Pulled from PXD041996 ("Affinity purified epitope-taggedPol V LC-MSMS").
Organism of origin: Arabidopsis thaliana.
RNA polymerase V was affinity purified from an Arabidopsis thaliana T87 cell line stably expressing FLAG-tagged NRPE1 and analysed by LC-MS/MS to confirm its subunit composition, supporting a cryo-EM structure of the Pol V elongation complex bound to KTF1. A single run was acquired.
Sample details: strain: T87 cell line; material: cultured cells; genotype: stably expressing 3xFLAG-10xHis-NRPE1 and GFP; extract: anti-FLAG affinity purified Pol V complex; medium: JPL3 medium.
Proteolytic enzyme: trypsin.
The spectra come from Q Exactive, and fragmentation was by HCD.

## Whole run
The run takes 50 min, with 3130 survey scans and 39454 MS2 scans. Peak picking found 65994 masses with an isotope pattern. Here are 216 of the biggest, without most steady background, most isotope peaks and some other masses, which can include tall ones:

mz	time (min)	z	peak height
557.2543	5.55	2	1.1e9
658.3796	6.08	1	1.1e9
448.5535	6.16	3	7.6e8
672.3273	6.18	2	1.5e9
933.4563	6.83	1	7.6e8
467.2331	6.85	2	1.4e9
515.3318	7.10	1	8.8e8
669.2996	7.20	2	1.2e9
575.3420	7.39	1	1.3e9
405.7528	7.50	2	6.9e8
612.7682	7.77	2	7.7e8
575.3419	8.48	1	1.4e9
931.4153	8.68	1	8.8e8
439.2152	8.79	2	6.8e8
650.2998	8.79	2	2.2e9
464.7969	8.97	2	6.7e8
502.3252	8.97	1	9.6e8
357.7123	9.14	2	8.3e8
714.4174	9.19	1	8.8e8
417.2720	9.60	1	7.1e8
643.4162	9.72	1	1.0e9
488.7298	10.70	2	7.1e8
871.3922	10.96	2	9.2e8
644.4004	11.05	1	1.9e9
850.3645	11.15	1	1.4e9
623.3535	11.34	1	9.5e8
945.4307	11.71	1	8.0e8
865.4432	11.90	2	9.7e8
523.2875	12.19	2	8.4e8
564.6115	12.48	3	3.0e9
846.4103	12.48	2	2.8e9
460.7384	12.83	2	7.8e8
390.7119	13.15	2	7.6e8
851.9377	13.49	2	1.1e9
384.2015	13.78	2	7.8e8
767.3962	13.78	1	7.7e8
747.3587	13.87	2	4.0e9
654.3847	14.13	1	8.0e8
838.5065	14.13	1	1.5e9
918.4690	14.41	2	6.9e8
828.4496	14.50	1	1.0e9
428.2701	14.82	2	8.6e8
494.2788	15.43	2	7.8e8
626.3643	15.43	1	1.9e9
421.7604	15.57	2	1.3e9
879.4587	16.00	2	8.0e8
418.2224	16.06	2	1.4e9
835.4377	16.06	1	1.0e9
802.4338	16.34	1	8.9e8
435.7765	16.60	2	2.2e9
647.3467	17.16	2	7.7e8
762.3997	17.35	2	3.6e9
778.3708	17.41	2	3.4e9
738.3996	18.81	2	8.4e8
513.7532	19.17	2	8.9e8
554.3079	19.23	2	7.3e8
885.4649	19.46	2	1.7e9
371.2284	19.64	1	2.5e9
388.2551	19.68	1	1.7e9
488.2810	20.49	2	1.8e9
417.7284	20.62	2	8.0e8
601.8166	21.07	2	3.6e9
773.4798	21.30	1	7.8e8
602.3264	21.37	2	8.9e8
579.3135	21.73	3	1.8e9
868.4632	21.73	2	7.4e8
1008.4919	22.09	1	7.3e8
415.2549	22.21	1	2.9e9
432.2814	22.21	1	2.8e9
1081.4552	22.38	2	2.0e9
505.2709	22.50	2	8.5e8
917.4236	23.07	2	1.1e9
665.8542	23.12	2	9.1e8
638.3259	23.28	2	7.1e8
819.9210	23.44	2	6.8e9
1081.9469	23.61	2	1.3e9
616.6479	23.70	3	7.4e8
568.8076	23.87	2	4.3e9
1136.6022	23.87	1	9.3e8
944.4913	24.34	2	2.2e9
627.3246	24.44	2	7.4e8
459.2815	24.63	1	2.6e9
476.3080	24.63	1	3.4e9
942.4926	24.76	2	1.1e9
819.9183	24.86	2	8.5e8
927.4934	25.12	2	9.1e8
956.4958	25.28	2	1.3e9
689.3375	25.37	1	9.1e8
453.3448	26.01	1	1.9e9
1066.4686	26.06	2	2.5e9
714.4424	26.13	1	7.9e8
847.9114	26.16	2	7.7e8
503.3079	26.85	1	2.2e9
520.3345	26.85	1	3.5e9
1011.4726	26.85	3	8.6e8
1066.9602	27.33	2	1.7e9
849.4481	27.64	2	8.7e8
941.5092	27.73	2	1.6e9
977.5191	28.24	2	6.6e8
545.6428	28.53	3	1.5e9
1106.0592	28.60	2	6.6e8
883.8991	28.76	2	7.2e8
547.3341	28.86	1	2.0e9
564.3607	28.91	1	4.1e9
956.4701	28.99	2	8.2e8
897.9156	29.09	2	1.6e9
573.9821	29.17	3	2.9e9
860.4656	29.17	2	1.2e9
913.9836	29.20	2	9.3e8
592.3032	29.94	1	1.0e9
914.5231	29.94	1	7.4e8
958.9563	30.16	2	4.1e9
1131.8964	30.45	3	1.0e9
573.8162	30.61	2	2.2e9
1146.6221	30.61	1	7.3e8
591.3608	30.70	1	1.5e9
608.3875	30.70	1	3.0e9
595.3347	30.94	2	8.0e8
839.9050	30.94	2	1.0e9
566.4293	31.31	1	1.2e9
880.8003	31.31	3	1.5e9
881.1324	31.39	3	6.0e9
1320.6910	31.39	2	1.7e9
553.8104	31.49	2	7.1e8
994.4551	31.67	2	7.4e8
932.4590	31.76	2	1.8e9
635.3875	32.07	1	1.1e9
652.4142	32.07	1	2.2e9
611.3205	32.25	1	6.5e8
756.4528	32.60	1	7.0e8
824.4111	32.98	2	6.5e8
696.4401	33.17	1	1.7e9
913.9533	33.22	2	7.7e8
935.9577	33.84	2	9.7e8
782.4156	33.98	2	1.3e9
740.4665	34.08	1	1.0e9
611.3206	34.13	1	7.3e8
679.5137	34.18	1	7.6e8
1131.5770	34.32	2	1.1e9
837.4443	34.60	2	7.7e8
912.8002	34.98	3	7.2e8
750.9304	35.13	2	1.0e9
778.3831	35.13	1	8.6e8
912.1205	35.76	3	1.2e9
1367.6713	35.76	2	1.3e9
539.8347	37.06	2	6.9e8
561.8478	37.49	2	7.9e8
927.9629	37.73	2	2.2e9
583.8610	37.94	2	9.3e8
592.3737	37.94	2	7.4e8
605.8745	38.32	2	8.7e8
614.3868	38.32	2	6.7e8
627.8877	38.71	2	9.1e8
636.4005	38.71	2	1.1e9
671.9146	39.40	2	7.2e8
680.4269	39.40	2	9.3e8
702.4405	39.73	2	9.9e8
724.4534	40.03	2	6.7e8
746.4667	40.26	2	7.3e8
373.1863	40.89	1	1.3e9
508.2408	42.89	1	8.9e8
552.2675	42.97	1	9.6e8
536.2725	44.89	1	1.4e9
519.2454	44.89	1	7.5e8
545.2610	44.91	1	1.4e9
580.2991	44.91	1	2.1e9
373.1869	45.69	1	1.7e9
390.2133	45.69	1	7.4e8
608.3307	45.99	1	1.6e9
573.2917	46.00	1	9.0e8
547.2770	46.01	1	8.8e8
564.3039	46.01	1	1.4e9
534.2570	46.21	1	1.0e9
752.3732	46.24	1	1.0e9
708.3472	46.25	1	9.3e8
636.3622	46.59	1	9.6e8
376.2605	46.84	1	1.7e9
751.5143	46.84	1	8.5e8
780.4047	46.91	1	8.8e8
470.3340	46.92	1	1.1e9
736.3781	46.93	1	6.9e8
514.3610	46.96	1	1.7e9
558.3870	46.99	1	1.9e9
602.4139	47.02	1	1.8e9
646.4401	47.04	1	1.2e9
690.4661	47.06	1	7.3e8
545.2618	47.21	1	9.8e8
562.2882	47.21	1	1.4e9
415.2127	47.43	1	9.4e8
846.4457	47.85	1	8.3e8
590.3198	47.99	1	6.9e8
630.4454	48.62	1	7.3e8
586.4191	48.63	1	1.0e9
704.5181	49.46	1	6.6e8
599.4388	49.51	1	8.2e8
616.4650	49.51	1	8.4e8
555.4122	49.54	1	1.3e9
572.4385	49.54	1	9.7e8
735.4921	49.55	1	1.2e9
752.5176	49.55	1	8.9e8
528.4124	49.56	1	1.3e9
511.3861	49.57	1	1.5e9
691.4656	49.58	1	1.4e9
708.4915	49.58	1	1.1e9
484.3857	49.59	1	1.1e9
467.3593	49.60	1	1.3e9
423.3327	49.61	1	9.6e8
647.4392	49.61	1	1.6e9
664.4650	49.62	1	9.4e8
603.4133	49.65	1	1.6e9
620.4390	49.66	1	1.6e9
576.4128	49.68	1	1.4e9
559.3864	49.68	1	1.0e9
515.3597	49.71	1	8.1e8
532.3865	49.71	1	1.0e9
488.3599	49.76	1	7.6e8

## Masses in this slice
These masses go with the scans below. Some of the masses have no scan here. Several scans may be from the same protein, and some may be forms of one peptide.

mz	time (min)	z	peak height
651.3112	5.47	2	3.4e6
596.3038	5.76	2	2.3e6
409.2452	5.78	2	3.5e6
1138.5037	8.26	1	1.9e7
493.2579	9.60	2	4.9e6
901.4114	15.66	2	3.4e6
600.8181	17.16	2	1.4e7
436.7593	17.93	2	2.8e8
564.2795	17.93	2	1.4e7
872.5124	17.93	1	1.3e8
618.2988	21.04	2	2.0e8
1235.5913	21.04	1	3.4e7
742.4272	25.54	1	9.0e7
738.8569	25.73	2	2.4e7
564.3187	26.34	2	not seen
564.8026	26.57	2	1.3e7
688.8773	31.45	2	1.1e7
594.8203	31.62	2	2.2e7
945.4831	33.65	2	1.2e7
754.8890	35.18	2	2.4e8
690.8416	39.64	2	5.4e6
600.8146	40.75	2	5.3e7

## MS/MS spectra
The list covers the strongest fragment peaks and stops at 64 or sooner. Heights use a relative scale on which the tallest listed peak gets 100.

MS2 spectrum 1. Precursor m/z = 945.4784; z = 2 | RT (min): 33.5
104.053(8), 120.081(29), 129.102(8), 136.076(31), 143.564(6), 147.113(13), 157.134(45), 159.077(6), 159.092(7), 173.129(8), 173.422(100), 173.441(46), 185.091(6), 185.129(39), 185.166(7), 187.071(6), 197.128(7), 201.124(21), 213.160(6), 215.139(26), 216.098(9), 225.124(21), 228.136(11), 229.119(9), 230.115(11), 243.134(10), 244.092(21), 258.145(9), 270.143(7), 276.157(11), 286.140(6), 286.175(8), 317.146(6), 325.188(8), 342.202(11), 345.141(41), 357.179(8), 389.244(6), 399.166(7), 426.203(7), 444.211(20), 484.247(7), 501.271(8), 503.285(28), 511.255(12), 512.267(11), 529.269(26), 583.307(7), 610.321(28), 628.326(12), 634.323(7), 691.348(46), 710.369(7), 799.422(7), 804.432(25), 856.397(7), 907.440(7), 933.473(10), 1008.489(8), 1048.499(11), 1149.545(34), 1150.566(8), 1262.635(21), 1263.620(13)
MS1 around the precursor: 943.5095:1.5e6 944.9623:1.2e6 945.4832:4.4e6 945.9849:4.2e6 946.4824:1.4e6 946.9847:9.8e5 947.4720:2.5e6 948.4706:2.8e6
Ions assigned: 147.113 is y1 +K, 276.157 is y2 +E, 389.244 is y3 +L, 503.285 is y4 +N, 634.323 is y5 +M, 691.348 is y6 +G, 804.432 is y7 +L, 933.473 is y8 +E, 1048.499 is y9 +D, 1149.545 is y10 +T, 1262.635 is y11 +I, 185.129 is b2 +AL, 286.175 is b3 +T, 529.269 is b6 +GGE, 628.326 is b7 +V, 129.102 is y1-H2O, 258.145 is y2-H2O, 325.188 is b4-H2O, 511.255 is b6-H2O, 610.321 is b7-H2O, 157.134 is a2, 501.271 is a6, 216.098 is int. TGG, 244.092 is int. GGE, 286.140 is int. GEV, 342.202 is int. EVI, 345.141 is int. TGGE, 357.179 is int. NLE, 104.053 is immonium M
ID: ALTGGEVITDELGMNLEK
Posterior probability: 99%

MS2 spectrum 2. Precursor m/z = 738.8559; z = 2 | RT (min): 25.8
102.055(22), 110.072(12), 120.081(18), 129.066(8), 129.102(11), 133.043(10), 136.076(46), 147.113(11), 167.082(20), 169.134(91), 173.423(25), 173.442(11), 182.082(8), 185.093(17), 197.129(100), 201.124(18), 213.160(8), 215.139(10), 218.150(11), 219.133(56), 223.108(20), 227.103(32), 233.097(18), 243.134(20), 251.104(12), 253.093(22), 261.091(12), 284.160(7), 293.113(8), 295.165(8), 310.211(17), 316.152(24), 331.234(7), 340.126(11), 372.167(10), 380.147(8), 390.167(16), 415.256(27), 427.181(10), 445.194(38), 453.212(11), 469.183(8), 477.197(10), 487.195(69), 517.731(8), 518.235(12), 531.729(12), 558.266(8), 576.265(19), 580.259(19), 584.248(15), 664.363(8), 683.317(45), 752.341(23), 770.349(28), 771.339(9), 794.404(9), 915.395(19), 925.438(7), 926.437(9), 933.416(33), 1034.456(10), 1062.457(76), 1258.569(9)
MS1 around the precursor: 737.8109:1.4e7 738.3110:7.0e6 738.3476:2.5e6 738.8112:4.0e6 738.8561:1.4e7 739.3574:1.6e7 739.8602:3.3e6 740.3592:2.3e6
Ions assigned: 219.133 is y2 +IS, 415.256 is y4 +PV, 794.404 is y7 +SYE, 372.167 is b3 +FSH, 487.195 is b4 +D, 584.248 is b5 +P, 683.317 is b6 +V, 770.349 is b7 +S, 933.416 is b8 +Y, 1062.457 is b9 +E, 531.729 is b9(2+), 580.259 is b10(2+) +P, 1258.569 is b11 +V, 201.124 is y2-H2O, 469.183 is b4-H2O, 752.341 is b7-H2O, 915.395 is b8-H2O, 1034.456 is a9, 169.134 is int. PV-CO, 197.129 is int. PV, 213.160 is int. VI, 223.108 is int. SY-CO, 227.103 is int. EP, 251.104 is int. SY, 253.093 is int. HD, 284.160 is int. PVS, 293.113 is int. YE, 310.211 is int. PVI, 340.126 is int. SHD, 380.147 is int. SYE, 390.167 is int. YEP, 477.197 is int. SYEP, 576.265 is int. PVSYE, 102.055 is immonium E, 110.072 is immonium H, 120.081 is immonium F, 136.076 is immonium Y
ID: FSHDPVSYEPVIS
Posterior probability: 99%

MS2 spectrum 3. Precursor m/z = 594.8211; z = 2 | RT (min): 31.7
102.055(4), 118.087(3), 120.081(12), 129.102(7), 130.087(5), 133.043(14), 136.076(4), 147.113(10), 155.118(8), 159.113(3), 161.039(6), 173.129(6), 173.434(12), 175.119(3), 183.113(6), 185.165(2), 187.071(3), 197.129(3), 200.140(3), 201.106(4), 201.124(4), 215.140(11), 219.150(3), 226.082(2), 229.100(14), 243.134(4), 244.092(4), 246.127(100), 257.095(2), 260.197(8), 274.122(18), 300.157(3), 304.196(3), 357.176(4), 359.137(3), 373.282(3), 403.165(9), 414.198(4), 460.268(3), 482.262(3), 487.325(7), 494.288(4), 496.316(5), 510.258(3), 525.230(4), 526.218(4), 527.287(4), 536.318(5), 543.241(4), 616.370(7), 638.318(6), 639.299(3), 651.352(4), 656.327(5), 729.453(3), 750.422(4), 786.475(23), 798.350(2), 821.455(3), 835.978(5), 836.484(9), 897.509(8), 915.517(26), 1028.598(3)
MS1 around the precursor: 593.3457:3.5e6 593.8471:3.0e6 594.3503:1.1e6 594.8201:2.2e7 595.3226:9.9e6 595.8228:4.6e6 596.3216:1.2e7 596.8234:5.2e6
Ions assigned: 147.113 is y1 +K, 260.197 is y2 +L, 373.282 is y3 +I, 487.325 is y4 +N, 616.370 is y5 +E, 729.453 is y6 +L, 786.475 is y7 +G, 915.517 is y8 +E, 1028.598 is y9 +L, 274.122 is b2 +C[Carbamidomethyl]L, 403.165 is b3 +E, 129.102 is y1-H2O, 130.087 is y1-NH3, 897.509 is y8-H2O, 798.350 is b7-H2O, 133.043 is a1, 246.127 is a2, 187.071 is int. EG, 215.140 is int. LE-CO, 226.082 is int. EN-H2O, 243.134 is int. LE, 244.092 is int. EN, 300.157 is int. LEG, 357.176 is int. LEN, 414.198 is int. GLEN, 102.055 is immonium E
ID: C[Carbamidomethyl]LEGLENILK
Posterior probability: 99%

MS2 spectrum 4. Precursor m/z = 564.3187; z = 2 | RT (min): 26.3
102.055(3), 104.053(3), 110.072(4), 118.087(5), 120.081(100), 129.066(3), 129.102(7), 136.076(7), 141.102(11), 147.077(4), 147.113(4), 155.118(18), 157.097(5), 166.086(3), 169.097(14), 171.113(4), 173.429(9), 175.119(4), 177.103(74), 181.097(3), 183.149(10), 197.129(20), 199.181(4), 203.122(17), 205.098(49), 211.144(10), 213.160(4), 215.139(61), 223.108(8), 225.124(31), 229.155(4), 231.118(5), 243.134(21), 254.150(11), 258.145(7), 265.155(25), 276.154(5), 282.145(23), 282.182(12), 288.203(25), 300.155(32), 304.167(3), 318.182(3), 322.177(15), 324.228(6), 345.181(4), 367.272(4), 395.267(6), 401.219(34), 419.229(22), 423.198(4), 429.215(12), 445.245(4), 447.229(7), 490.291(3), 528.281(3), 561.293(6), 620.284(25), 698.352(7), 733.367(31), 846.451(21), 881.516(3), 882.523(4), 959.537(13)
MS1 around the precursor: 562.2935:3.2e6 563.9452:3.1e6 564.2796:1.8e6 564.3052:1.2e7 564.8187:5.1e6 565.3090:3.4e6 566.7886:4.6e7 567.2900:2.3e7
Ions assigned: 175.119 is y1 +R, 288.203 is y2 +I, 620.284 is y5 +GC[Carbamidomethyl]D, 733.367 is y6 +L, 846.451 is y7 +L, 959.537 is y8 +L, 169.097 is b2 +AP, 282.182 is b3 +L, 395.267 is b4 +L, 141.102 is a2, 367.272 is a4
ID: APLLLGC[Carbamidomethyl]DIR
Posterior probability: 50%
Next best: APLLIGC[Carbamidomethyl]DLR (confidence 50%)

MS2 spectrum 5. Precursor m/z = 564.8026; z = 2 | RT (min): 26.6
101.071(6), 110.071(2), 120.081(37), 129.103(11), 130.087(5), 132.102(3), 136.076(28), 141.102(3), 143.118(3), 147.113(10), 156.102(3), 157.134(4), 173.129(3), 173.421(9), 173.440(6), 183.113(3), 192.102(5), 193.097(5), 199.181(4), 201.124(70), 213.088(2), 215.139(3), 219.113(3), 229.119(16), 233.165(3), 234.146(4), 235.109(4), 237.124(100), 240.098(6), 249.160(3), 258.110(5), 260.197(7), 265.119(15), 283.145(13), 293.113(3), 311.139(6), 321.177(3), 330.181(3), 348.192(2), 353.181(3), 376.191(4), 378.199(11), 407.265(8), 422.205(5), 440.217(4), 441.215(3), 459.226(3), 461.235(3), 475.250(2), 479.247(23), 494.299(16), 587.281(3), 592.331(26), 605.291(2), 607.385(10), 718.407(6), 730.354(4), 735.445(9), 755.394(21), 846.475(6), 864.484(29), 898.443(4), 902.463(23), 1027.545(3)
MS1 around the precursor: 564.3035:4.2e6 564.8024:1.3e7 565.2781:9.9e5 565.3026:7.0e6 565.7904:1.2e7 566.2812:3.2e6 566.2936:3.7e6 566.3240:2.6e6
Ions assigned: 147.113 is y1 +K, 260.197 is y2 +L, 407.265 is y3 +F, 494.299 is y4 +S, 607.385 is y5 +L, 735.445 is y6 +Q, 864.484 is y7 +E, 1027.545 is y8 +Y, 265.119 is b2 +TY, 129.103 is y1-H2O, 130.087 is y1-NH3, 718.407 is y6-NH3, 846.475 is y7-H2O, 237.124 is a2, 173.129 is int. LS-CO, 183.113 is int. LS-H2O, 201.124 is int. LS, 235.109 is int. SF, 240.098 is int. EQ-H2O, 258.110 is int. EQ, 293.113 is int. YE, 330.181 is int. LSF-H2O, 348.192 is int. LSF, 101.071 is immonium Q, 120.081 is immonium F, 136.076 is immonium Y
ID: TYEQLSFLK
Posterior probability: 99%

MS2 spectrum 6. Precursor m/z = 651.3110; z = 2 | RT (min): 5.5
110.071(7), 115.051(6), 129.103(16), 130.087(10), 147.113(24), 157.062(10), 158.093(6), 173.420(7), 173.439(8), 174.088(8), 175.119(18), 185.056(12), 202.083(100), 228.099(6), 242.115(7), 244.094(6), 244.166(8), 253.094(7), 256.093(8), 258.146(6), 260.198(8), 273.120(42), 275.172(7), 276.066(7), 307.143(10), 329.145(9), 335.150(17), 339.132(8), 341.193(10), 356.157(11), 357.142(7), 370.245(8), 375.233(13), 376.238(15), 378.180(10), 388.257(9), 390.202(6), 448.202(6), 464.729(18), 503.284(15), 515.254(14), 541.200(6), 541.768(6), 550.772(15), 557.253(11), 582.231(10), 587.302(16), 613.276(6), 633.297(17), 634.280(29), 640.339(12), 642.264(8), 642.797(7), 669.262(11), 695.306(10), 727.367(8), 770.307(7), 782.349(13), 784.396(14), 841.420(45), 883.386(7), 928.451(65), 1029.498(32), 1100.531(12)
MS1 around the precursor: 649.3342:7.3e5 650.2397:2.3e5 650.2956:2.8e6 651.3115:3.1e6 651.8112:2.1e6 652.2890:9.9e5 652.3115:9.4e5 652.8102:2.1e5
Ions assigned: 147.113 is y1 +K, 260.198 is y2 +I, 388.257 is y3 +Q, 503.284 is y4 +D, 640.339 is y5 +H, 784.396 is y7 +GS, 841.420 is y8 +G, 928.451 is y9 +S, 464.729 is y9(2+), 1029.498 is y10 +T, 515.254 is y10(2+), 1100.531 is y11 +A, 550.772 is y11(2+), 202.083 is b2 +SN, 273.120 is b3 +A, 129.103 is y1-H2O, 130.087 is y1-NH3, 370.245 is y3-H2O, 541.768 is y11-H2O(2+), 185.056 is b2-NH3, 256.093 is b3-NH3, 356.157 is b4-H2O, 357.142 is b4-NH3, 174.088 is a2, 642.797 is precursor-NH3(2+), 115.051 is int. GG, 244.094 is int. DQ, 253.094 is int. HD, 110.071 is immonium H
ID: SNATSGGSHDQIK
Posterior probability: 99%

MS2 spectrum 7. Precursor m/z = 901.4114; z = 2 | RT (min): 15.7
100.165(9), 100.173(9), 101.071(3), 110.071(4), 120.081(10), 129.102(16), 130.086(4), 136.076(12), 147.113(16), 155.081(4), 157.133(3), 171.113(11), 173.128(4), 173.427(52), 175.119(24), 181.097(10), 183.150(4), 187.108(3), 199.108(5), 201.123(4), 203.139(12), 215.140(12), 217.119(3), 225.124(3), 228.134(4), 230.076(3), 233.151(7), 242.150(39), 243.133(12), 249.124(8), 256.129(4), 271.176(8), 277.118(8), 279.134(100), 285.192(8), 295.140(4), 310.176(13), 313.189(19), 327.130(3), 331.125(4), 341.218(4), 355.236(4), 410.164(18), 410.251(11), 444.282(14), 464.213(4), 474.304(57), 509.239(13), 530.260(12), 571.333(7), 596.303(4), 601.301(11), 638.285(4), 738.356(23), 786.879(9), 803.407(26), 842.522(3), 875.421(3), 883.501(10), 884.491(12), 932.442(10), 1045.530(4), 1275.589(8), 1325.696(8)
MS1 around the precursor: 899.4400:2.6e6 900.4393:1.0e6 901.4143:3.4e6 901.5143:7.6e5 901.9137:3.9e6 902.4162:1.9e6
Ions assigned: 147.113 is y1 +K, 310.176 is y2 +Y, 530.260 is y4 +GY, 601.301 is y5 +A, 738.356 is y6 +H, 875.421 is y7 +H, 932.442 is y8 +G, 1045.530 is y9 +L, 1275.589 is y11 +DD, 638.285 is y11(2+), 786.879 is y14(2+) +PTV, 230.076 is b3 +DGG, 327.130 is b4 +P, 129.102 is y1-H2O, 130.086 is y1-NH3, 410.164 is b5-H2O, 509.239 is b6-H2O, 256.129 is int. GPT, 110.071 is immonium H, 136.076 is immonium Y
ID: DGGPTVDDLGHHAGYYK
Posterior probability: 99%

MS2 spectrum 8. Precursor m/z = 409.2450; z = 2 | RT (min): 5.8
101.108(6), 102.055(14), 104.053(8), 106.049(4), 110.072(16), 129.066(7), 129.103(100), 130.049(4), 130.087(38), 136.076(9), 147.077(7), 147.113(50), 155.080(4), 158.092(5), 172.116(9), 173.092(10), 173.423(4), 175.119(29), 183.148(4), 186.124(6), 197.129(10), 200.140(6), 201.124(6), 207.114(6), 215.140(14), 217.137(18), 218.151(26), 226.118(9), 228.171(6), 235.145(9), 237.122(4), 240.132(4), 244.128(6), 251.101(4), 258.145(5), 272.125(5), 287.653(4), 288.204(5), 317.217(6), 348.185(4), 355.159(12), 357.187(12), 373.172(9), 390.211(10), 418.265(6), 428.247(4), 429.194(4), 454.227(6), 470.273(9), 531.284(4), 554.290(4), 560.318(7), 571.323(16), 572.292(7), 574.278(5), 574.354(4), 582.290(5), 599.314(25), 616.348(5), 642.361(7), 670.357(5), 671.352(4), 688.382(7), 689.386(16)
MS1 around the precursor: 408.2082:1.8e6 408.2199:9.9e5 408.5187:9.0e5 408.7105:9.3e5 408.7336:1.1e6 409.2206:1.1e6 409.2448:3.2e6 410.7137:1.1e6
Ions assigned: 147.113 is y1 +K, 218.151 is y2 +A, 317.217 is y3 +V, 418.265 is y4 +T, 574.354 is y6 +GV, 689.386 is y7 +D, 244.128 is b2 +KD, 129.103 is y1-H2O, 130.087 is y1-NH3, 200.140 is y2-H2O, 201.124 is y2-NH3, 226.118 is b2-H2O, 101.108 is a1, 240.132 is int. GVT-H2O, 258.145 is int. GVT, 272.125 is int. DGV, 373.172 is int. DGVT
ID: KDGVTVAK
Posterior probability: 99%

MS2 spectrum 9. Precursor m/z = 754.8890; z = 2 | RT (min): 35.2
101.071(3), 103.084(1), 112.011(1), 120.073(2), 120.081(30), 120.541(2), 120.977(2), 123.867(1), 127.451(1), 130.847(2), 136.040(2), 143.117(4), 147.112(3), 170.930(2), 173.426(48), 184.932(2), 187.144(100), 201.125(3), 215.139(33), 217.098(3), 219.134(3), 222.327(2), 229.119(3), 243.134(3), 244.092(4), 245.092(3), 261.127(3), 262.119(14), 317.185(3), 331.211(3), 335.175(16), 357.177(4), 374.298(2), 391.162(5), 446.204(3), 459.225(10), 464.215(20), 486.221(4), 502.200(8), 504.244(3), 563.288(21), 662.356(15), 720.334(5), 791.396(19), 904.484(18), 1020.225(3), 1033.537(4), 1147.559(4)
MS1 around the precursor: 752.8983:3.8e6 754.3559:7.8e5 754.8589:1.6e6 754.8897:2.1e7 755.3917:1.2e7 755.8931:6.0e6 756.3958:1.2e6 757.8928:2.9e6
Ions assigned: 147.112 is y1 +K, 335.175 is y3 +GM, 464.215 is y4 +E, 563.288 is y5 +V, 662.356 is y6 +V, 791.396 is y7 +E, 904.484 is y8 +L, 1033.537 is y9 +E, 1147.559 is y10 +N, 215.139 is b2 +TL, 261.127 is y2-NH3, 446.204 is y4-H2O, 459.225 is b4-NH3, 187.144 is a2, 201.125 is int. EV-CO, 229.119 is int. EV, 243.134 is int. EL, 244.092 is int. NE, 262.119 is int. FN, 357.177 is int. NEL, 391.162 is int. FNE, 486.221 is int. NELE, 504.244 is int. LFNE, 120.081 is immonium F
ID: TLFNELEVVEGMK
Posterior probability: 99%

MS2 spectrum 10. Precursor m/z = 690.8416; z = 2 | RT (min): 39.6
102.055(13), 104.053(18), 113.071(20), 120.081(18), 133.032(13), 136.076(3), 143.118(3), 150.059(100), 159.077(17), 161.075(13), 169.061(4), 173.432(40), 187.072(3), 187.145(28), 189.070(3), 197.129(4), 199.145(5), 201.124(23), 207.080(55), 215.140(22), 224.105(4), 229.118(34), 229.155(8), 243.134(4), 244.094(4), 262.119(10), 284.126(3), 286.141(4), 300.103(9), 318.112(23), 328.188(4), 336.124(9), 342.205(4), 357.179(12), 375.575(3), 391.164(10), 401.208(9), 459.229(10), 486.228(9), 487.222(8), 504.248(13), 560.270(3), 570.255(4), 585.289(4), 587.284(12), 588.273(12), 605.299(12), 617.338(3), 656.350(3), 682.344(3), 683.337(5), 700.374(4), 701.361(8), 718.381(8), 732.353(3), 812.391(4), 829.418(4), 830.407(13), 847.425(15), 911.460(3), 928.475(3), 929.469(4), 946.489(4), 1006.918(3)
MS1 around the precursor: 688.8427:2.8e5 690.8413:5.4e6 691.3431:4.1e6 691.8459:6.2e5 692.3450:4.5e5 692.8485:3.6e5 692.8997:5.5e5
Compared with scan 9, the neutral mass is about 128.09 Da lighter. The peaks in common include that scan's b2. Shifted by that mass: that scan's y3 to 207.080 (y2 here), y4 to 336.124 (y3 here).
Ions assigned: 150.059 is y1 +M, 207.080 is y2 +G, 336.124 is y3 +E, 215.140 is b2 +TL, 605.299 is b5 +FNE, 718.381 is b6 +L, 847.425 is b7 +E, 946.489 is b8 +V, 189.070 is y2-H2O, 318.112 is y3-H2O, 197.129 is b2-H2O, 459.229 is b4-NH3, 587.284 is b5-H2O, 588.273 is b5-NH3, 700.374 is b6-H2O, 701.361 is b6-NH3, 829.418 is b7-H2O, 830.407 is b7-NH3, 928.475 is b8-H2O, 929.469 is b8-NH3, 187.145 is a2, 159.077 is int. EG-CO, 169.061 is int. EG-H2O, 187.072 is int. EG, 199.145 is int. VV, 201.124 is int. EV-CO, 229.118 is int. EV, 243.134 is int. EL, 244.094 is int. NE, 262.119 is int. FN, 286.141 is int. VEG, 328.188 is int. EVV, 342.205 is int. LEV, 357.179 is int. NEL, 391.164 is int. FNE, 504.248 is int. LFNE, 102.055 is immonium E, 104.053 is immonium M, 120.081 is immonium F
ID: TLFNELEVVEGM
Posterior probability: 99%

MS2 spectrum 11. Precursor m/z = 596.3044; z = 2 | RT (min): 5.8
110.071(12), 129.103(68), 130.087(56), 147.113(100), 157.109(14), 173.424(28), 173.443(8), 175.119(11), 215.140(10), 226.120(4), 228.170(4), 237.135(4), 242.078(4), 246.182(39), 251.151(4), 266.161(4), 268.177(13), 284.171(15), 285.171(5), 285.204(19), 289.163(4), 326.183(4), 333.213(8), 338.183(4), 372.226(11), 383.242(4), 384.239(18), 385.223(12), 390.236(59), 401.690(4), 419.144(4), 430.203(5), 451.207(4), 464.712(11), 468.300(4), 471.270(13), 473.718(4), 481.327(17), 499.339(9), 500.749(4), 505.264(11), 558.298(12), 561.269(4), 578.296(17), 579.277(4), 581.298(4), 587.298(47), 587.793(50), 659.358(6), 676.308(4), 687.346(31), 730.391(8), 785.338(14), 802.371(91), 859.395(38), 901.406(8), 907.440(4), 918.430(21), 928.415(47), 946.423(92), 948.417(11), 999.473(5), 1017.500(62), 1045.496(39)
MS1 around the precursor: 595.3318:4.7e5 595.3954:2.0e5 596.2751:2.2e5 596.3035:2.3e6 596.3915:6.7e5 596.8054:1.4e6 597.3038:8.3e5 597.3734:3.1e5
Ions assigned: 147.113 is y1 +K, 246.182 is y2 +V, 333.213 is y3 +S, 390.236 is y4 +G, 505.264 is y5 +D, 907.440 is y9, 285.171 is b2 +RQ, 384.239 is b3 +V, 471.270 is b4 +S, 558.298 is b5 +S, 687.346 is b6 +E, 802.371 is b7 +D, 401.690 is b7(2+), 859.395 is b8 +G, 430.203 is b8(2+), 946.423 is b9 +S, 473.718 is b9(2+), 1045.496 is b10 +V, 129.103 is y1-H2O, 130.087 is y1-NH3, 228.170 is y2-H2O, 372.226 is y4-H2O, 1017.500 is y10-H2O, 785.338 is b7-NH3, 928.415 is b9-H2O, 464.712 is b9-H2O(2+), 918.430 is a9, 587.298 is precursor-H2O(2+), 587.793 is precursor-NH3(2+), 419.144 is int. SSED
ID: RQVSSEDGSVK
Posterior probability: 99%

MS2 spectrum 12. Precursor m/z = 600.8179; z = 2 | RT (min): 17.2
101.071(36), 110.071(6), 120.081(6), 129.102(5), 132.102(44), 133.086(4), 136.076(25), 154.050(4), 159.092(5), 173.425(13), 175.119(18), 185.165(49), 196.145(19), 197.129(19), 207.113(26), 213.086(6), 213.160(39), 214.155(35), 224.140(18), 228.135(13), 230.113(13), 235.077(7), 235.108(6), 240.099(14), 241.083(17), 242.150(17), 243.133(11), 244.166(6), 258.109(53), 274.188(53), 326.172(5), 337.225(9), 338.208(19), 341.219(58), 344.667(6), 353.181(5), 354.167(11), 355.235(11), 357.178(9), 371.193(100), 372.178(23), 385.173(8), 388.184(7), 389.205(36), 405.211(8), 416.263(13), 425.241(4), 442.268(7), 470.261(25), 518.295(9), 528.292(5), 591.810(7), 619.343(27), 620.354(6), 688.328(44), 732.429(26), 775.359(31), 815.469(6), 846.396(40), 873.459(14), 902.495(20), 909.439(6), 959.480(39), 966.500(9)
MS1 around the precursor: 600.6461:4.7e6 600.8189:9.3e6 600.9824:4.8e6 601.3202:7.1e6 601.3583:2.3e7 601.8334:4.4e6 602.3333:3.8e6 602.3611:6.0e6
Ions assigned: 175.119 is y1 +R, 274.188 is y2 +V, 688.328 is y6, 344.667 is y6(2+), 775.359 is y7 +S, 388.184 is y7(2+), 846.396 is y8 +A, 959.480 is y9 +L, 242.150 is b2 +QL, 355.235 is b3 +L, 224.140 is b2-H2O, 337.225 is b3-H2O, 338.208 is b3-NH3, 909.439 is b9-H2O, 101.071 is a1, 214.155 is a2, 591.810 is precursor-H2O(2+)
ID: QLLASPSDDVR
Posterior probability: 99%

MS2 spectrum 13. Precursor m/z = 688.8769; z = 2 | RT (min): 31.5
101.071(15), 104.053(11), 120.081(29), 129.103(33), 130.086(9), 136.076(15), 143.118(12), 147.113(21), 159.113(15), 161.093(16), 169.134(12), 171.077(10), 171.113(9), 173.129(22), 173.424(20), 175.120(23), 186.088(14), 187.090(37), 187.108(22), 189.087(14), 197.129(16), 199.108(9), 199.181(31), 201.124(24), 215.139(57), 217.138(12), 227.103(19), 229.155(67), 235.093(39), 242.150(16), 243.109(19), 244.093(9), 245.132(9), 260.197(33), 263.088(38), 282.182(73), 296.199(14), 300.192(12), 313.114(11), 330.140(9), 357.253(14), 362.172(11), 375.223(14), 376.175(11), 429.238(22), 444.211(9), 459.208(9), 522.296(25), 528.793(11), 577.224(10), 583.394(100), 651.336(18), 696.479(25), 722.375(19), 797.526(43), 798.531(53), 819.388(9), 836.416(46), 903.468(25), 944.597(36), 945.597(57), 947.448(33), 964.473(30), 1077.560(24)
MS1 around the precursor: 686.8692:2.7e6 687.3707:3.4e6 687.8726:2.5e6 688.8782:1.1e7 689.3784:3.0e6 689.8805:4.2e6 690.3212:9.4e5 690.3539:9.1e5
Ions assigned: 147.113 is y1 +K, 260.197 is y2 +I, 375.223 is y3 +D, 522.296 is y4 +F, 651.336 is y5 +E, 722.375 is y6 +A, 836.416 is y7 +N, 964.473 is y8 +Q, 1077.560 is y9 +L, 187.108 is b2 +VS, 300.192 is b3 +L, 129.103 is y1-H2O, 130.086 is y1-NH3, 819.388 is y7-NH3, 947.448 is y8-NH3, 282.182 is b3-H2O, 159.113 is a2, 101.071 is immonium Q, 120.081 is immonium F
ID: VSLLQNAEFDIK
Posterior probability: 99%

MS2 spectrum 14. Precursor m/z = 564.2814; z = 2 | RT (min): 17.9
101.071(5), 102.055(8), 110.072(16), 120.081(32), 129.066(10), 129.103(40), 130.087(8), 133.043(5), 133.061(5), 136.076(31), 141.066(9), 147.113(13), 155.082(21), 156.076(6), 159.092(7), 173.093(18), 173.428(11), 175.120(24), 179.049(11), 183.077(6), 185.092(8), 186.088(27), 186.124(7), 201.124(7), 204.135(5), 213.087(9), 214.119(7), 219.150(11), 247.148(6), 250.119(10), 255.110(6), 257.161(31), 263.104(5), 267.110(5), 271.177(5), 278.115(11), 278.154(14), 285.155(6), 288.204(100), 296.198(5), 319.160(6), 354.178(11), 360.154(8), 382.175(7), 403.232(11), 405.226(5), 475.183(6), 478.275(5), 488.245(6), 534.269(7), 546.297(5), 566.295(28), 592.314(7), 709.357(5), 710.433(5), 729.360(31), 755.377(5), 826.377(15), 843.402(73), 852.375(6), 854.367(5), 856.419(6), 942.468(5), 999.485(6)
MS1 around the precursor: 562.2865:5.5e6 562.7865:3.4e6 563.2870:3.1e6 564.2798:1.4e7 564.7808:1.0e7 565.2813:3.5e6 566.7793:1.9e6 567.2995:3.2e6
Ions assigned: 175.120 is y1 +R, 288.204 is y2 +I, 403.232 is y3 +D, 566.295 is y4 +Y, 729.360 is y5 +Y, 843.402 is y6 +N, 942.468 is y7 +V, 999.485 is y8 +G, 129.066 is b2 +AG, 186.088 is b3 +G, 285.155 is b4 +V, 271.177 is y2-NH3, 826.377 is y6-NH3, 382.175 is b5-NH3, 101.071 is a2, 257.161 is a4, 186.124 is int. VN-CO, 214.119 is int. VN, 250.119 is int. NY-CO, 278.115 is int. NY, 136.076 is immonium Y
ID: AGGVNYYDIR
Posterior probability: 99%

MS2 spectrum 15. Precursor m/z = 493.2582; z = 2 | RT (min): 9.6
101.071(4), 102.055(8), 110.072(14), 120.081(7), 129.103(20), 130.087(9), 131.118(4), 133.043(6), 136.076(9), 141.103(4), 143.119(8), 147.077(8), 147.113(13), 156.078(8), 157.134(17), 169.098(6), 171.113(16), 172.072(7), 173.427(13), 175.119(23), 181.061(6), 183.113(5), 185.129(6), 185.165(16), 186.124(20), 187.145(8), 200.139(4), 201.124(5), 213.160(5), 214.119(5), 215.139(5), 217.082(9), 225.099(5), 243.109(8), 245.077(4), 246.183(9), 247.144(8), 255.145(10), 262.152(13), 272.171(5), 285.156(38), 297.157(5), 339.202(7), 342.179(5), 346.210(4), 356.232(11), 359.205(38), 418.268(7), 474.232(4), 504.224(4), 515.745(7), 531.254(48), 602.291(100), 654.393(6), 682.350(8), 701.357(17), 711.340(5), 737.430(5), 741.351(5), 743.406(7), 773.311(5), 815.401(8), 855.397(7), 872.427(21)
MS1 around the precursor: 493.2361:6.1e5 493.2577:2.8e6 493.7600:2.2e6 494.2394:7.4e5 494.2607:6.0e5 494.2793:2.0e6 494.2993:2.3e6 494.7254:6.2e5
Ions assigned: 175.119 is y1 +R, 272.171 is y2 +P, 359.205 is y3 +S, 474.232 is y4 +D, 531.254 is y5 +G, 602.291 is y6 +A, 701.357 is y7 +V, 815.401 is y8 +N, 872.427 is y9 +G, 171.113 is b2 +LG, 285.156 is b3 +N, 255.145 is y2-NH3, 342.179 is y3-NH3, 855.397 is y9-NH3, 143.119 is a2, 172.072 is int. GN, 186.124 is int. NV-CO, 214.119 is int. NV
ID: LGNVAGDSPR
Posterior probability: 99%

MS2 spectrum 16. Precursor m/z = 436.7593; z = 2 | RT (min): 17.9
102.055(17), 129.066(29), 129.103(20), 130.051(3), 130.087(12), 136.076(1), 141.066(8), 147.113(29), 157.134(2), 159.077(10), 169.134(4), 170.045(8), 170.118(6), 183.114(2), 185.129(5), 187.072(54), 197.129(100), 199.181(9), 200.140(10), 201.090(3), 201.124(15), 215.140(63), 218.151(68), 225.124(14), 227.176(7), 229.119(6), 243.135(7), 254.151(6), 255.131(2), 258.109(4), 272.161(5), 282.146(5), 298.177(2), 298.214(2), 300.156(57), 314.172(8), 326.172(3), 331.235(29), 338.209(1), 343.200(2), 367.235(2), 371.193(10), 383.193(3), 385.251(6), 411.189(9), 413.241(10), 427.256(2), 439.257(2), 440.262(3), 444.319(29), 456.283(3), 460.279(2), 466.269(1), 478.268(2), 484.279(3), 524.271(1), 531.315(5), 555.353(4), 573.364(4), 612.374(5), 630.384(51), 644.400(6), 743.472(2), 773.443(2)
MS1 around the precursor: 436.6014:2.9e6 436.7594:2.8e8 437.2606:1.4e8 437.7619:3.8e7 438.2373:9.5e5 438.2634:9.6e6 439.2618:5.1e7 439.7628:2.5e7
Ions assigned: 147.113 is y1 +K, 218.151 is y2 +A, 331.235 is y3 +I, 444.319 is y4 +L, 573.364 is y5 +E, 630.384 is y6 +G, 743.472 is y7 +I, 243.135 is b2 +EI, 300.156 is b3 +G, 129.103 is y1-H2O, 130.087 is y1-NH3, 200.140 is y2-H2O, 201.124 is y2-NH3, 555.353 is y5-H2O, 612.374 is y6-H2O, 225.124 is b2-H2O, 282.146 is b3-H2O, 411.189 is b4-H2O, 524.271 is b5-H2O, 102.055 is a1, 215.140 is a2, 272.161 is a3, 157.134 is int. IA-CO, 159.077 is int. GE-CO, 185.129 is int. IA, 187.072 is int. GE, 199.181 is int. LI-CO, 227.176 is int. LI, 298.214 is int. LIA, 413.241 is int. IGEL, 427.256 is int. ELIA
ID: EIGELIAK
Posterior probability: 99%

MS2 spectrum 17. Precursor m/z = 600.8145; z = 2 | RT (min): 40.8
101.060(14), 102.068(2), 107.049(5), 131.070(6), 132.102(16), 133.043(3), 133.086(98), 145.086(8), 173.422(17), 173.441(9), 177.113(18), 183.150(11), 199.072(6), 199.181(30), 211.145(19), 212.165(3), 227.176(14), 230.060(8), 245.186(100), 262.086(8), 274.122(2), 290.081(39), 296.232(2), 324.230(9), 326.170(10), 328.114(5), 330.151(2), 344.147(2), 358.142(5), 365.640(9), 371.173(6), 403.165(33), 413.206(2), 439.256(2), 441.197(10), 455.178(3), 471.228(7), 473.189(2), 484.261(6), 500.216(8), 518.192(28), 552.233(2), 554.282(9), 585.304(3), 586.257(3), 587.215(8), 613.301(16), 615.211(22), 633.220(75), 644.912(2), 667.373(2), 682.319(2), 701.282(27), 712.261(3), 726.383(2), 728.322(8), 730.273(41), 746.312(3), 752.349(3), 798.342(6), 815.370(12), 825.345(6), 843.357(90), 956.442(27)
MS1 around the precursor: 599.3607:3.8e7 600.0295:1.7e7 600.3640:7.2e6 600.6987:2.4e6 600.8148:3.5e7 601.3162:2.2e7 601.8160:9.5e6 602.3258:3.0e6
Ions assigned: 132.102 is y1 +I, 245.186 is y2 +L, 290.081 is b2 +C[Carbamidomethyl]E, 403.165 is b3 +L, 518.192 is b4 +D, 633.220 is b5 +D, 730.273 is b6 +P, 843.357 is b7 +L, 956.442 is b8 +I, 227.176 is y2-H2O, 615.211 is b5-H2O, 712.261 is b6-H2O, 825.345 is b7-H2O, 133.043 is a1, 262.086 is a2, 183.150 is int. PL-CO, 211.145 is int. PL, 324.230 is int. PLI, 326.170 is int. DPL, 328.114 is int. DDP, 344.147 is int. LDD, 439.256 is int. DPLI, 441.197 is int. LDDP, 473.189 is int. ELDD
ID: C[Carbamidomethyl]ELDDPLILI
Posterior probability: 99%

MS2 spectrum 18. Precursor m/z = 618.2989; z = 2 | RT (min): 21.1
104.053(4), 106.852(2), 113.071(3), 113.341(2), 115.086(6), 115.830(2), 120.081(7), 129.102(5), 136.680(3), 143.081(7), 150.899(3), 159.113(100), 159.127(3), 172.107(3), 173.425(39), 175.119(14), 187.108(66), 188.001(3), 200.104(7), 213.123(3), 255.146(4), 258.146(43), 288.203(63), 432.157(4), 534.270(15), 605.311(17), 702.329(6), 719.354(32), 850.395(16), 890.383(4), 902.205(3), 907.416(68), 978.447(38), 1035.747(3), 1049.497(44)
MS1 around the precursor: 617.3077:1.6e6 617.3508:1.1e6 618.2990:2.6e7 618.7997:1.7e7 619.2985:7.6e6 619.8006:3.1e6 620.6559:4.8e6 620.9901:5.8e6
Ions assigned: 175.119 is y1 +R, 288.203 is y2 +L, 534.270 is y4 +MD, 605.311 is y5 +A, 719.354 is y6 +N, 850.395 is y7 +M, 907.416 is y8 +G, 978.447 is y9 +A, 1049.497 is y10 +A, 187.108 is b2 +SV, 258.146 is b3 +A, 702.329 is b8, 890.383 is y8-NH3, 159.113 is a2, 115.086 is int. AA-CO, 143.081 is int. AA, 200.104 is int. AAG, 432.157 is int. NAMD, 104.053 is immonium M
ID: SVAAGMNAMDLR
Posterior probability: 99%

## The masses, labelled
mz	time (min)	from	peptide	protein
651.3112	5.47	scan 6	SNATSGGSHDQIK	IMPA1
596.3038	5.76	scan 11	RQVSSEDGSVK	Phosphoglycerate mutase family protein (A0A1I9LN21)
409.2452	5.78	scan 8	KDGVTVAK	CPN60 (or a close relative)
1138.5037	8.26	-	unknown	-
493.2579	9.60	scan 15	LGNVAGDSPR	IMPA1 (or a close relative)
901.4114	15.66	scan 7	DGGPTVDDLGHHAGYYK	SCPL49
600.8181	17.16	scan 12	QLLASPSDDVR	IMPA1
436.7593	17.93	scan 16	EIGELIAK	CPN60 (or a close relative)
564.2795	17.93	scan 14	AGGVNYYDIR	SCPL49
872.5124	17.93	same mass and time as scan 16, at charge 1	EIGELIAK	CPN60 (or a close relative)
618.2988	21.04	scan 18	SVAAGMNAMDLR	CPN60 (or a close relative)
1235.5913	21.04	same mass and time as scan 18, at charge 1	SVAAGMNAMDLR	CPN60 (or a close relative)
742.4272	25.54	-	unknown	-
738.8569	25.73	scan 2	FSHDPVSYEPVIS	Phosphoglycerate mutase family protein (A0A1I9LN21)
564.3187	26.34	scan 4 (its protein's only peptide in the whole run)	APLLLGC[Carbamidomethyl]DIR (I or L uncertain)	AGAL1 (or a close relative) (rests on one peptide)
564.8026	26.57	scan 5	TYEQLSFLK	SCPL49
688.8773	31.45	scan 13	VSLLQNAEFDIK	IMPA1
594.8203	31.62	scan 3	C[Carbamidomethyl]LEGLENILK	IMPA1 (or a close relative)
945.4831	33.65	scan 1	ALTGGEVITDELGMNLEK	CPN60
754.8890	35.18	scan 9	TLFNELEVVEGMK	CPN60 (or a close relative)
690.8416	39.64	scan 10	TLFNELEVVEGM	CPN60 (or a close relative)
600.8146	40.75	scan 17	C[Carbamidomethyl]ELDDPLILI	CPN60

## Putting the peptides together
- Scans 1, 8, 9, 10, 16, 17 and 18: 7 peptides of Chaperonin CPN60, mitochondrial (CPN60, P29197). These scans cover residues 81-88, 136-147, 187-194, 212-224, 243-252 and 324-341 of its 577 residues. 5 of the peptides could also come from a close relative.
- Scans 2 and 11: 2 peptides of Phosphoglycerate mutase family protein (At3g60450, A0A1I9LN21). These scans cover residues 263-273 and 290-302 of its 306 residues.
- Scans 3, 6, 12, 13 and 15: 5 peptides of Importin subunit alpha-1 (IMPA1, Q96321). These scans cover residues 165-175, 182-191, 375-386, 394-406 and 432-441 of its 532 residues. 2 of the peptides could also come from a close relative.
- Scans 5, 7 and 14: 3 peptides of Serine carboxypeptidase-like 49 (SCPL49, P32826). These scans cover residues 89-105, 333-342 and 460-468 of its 516 residues.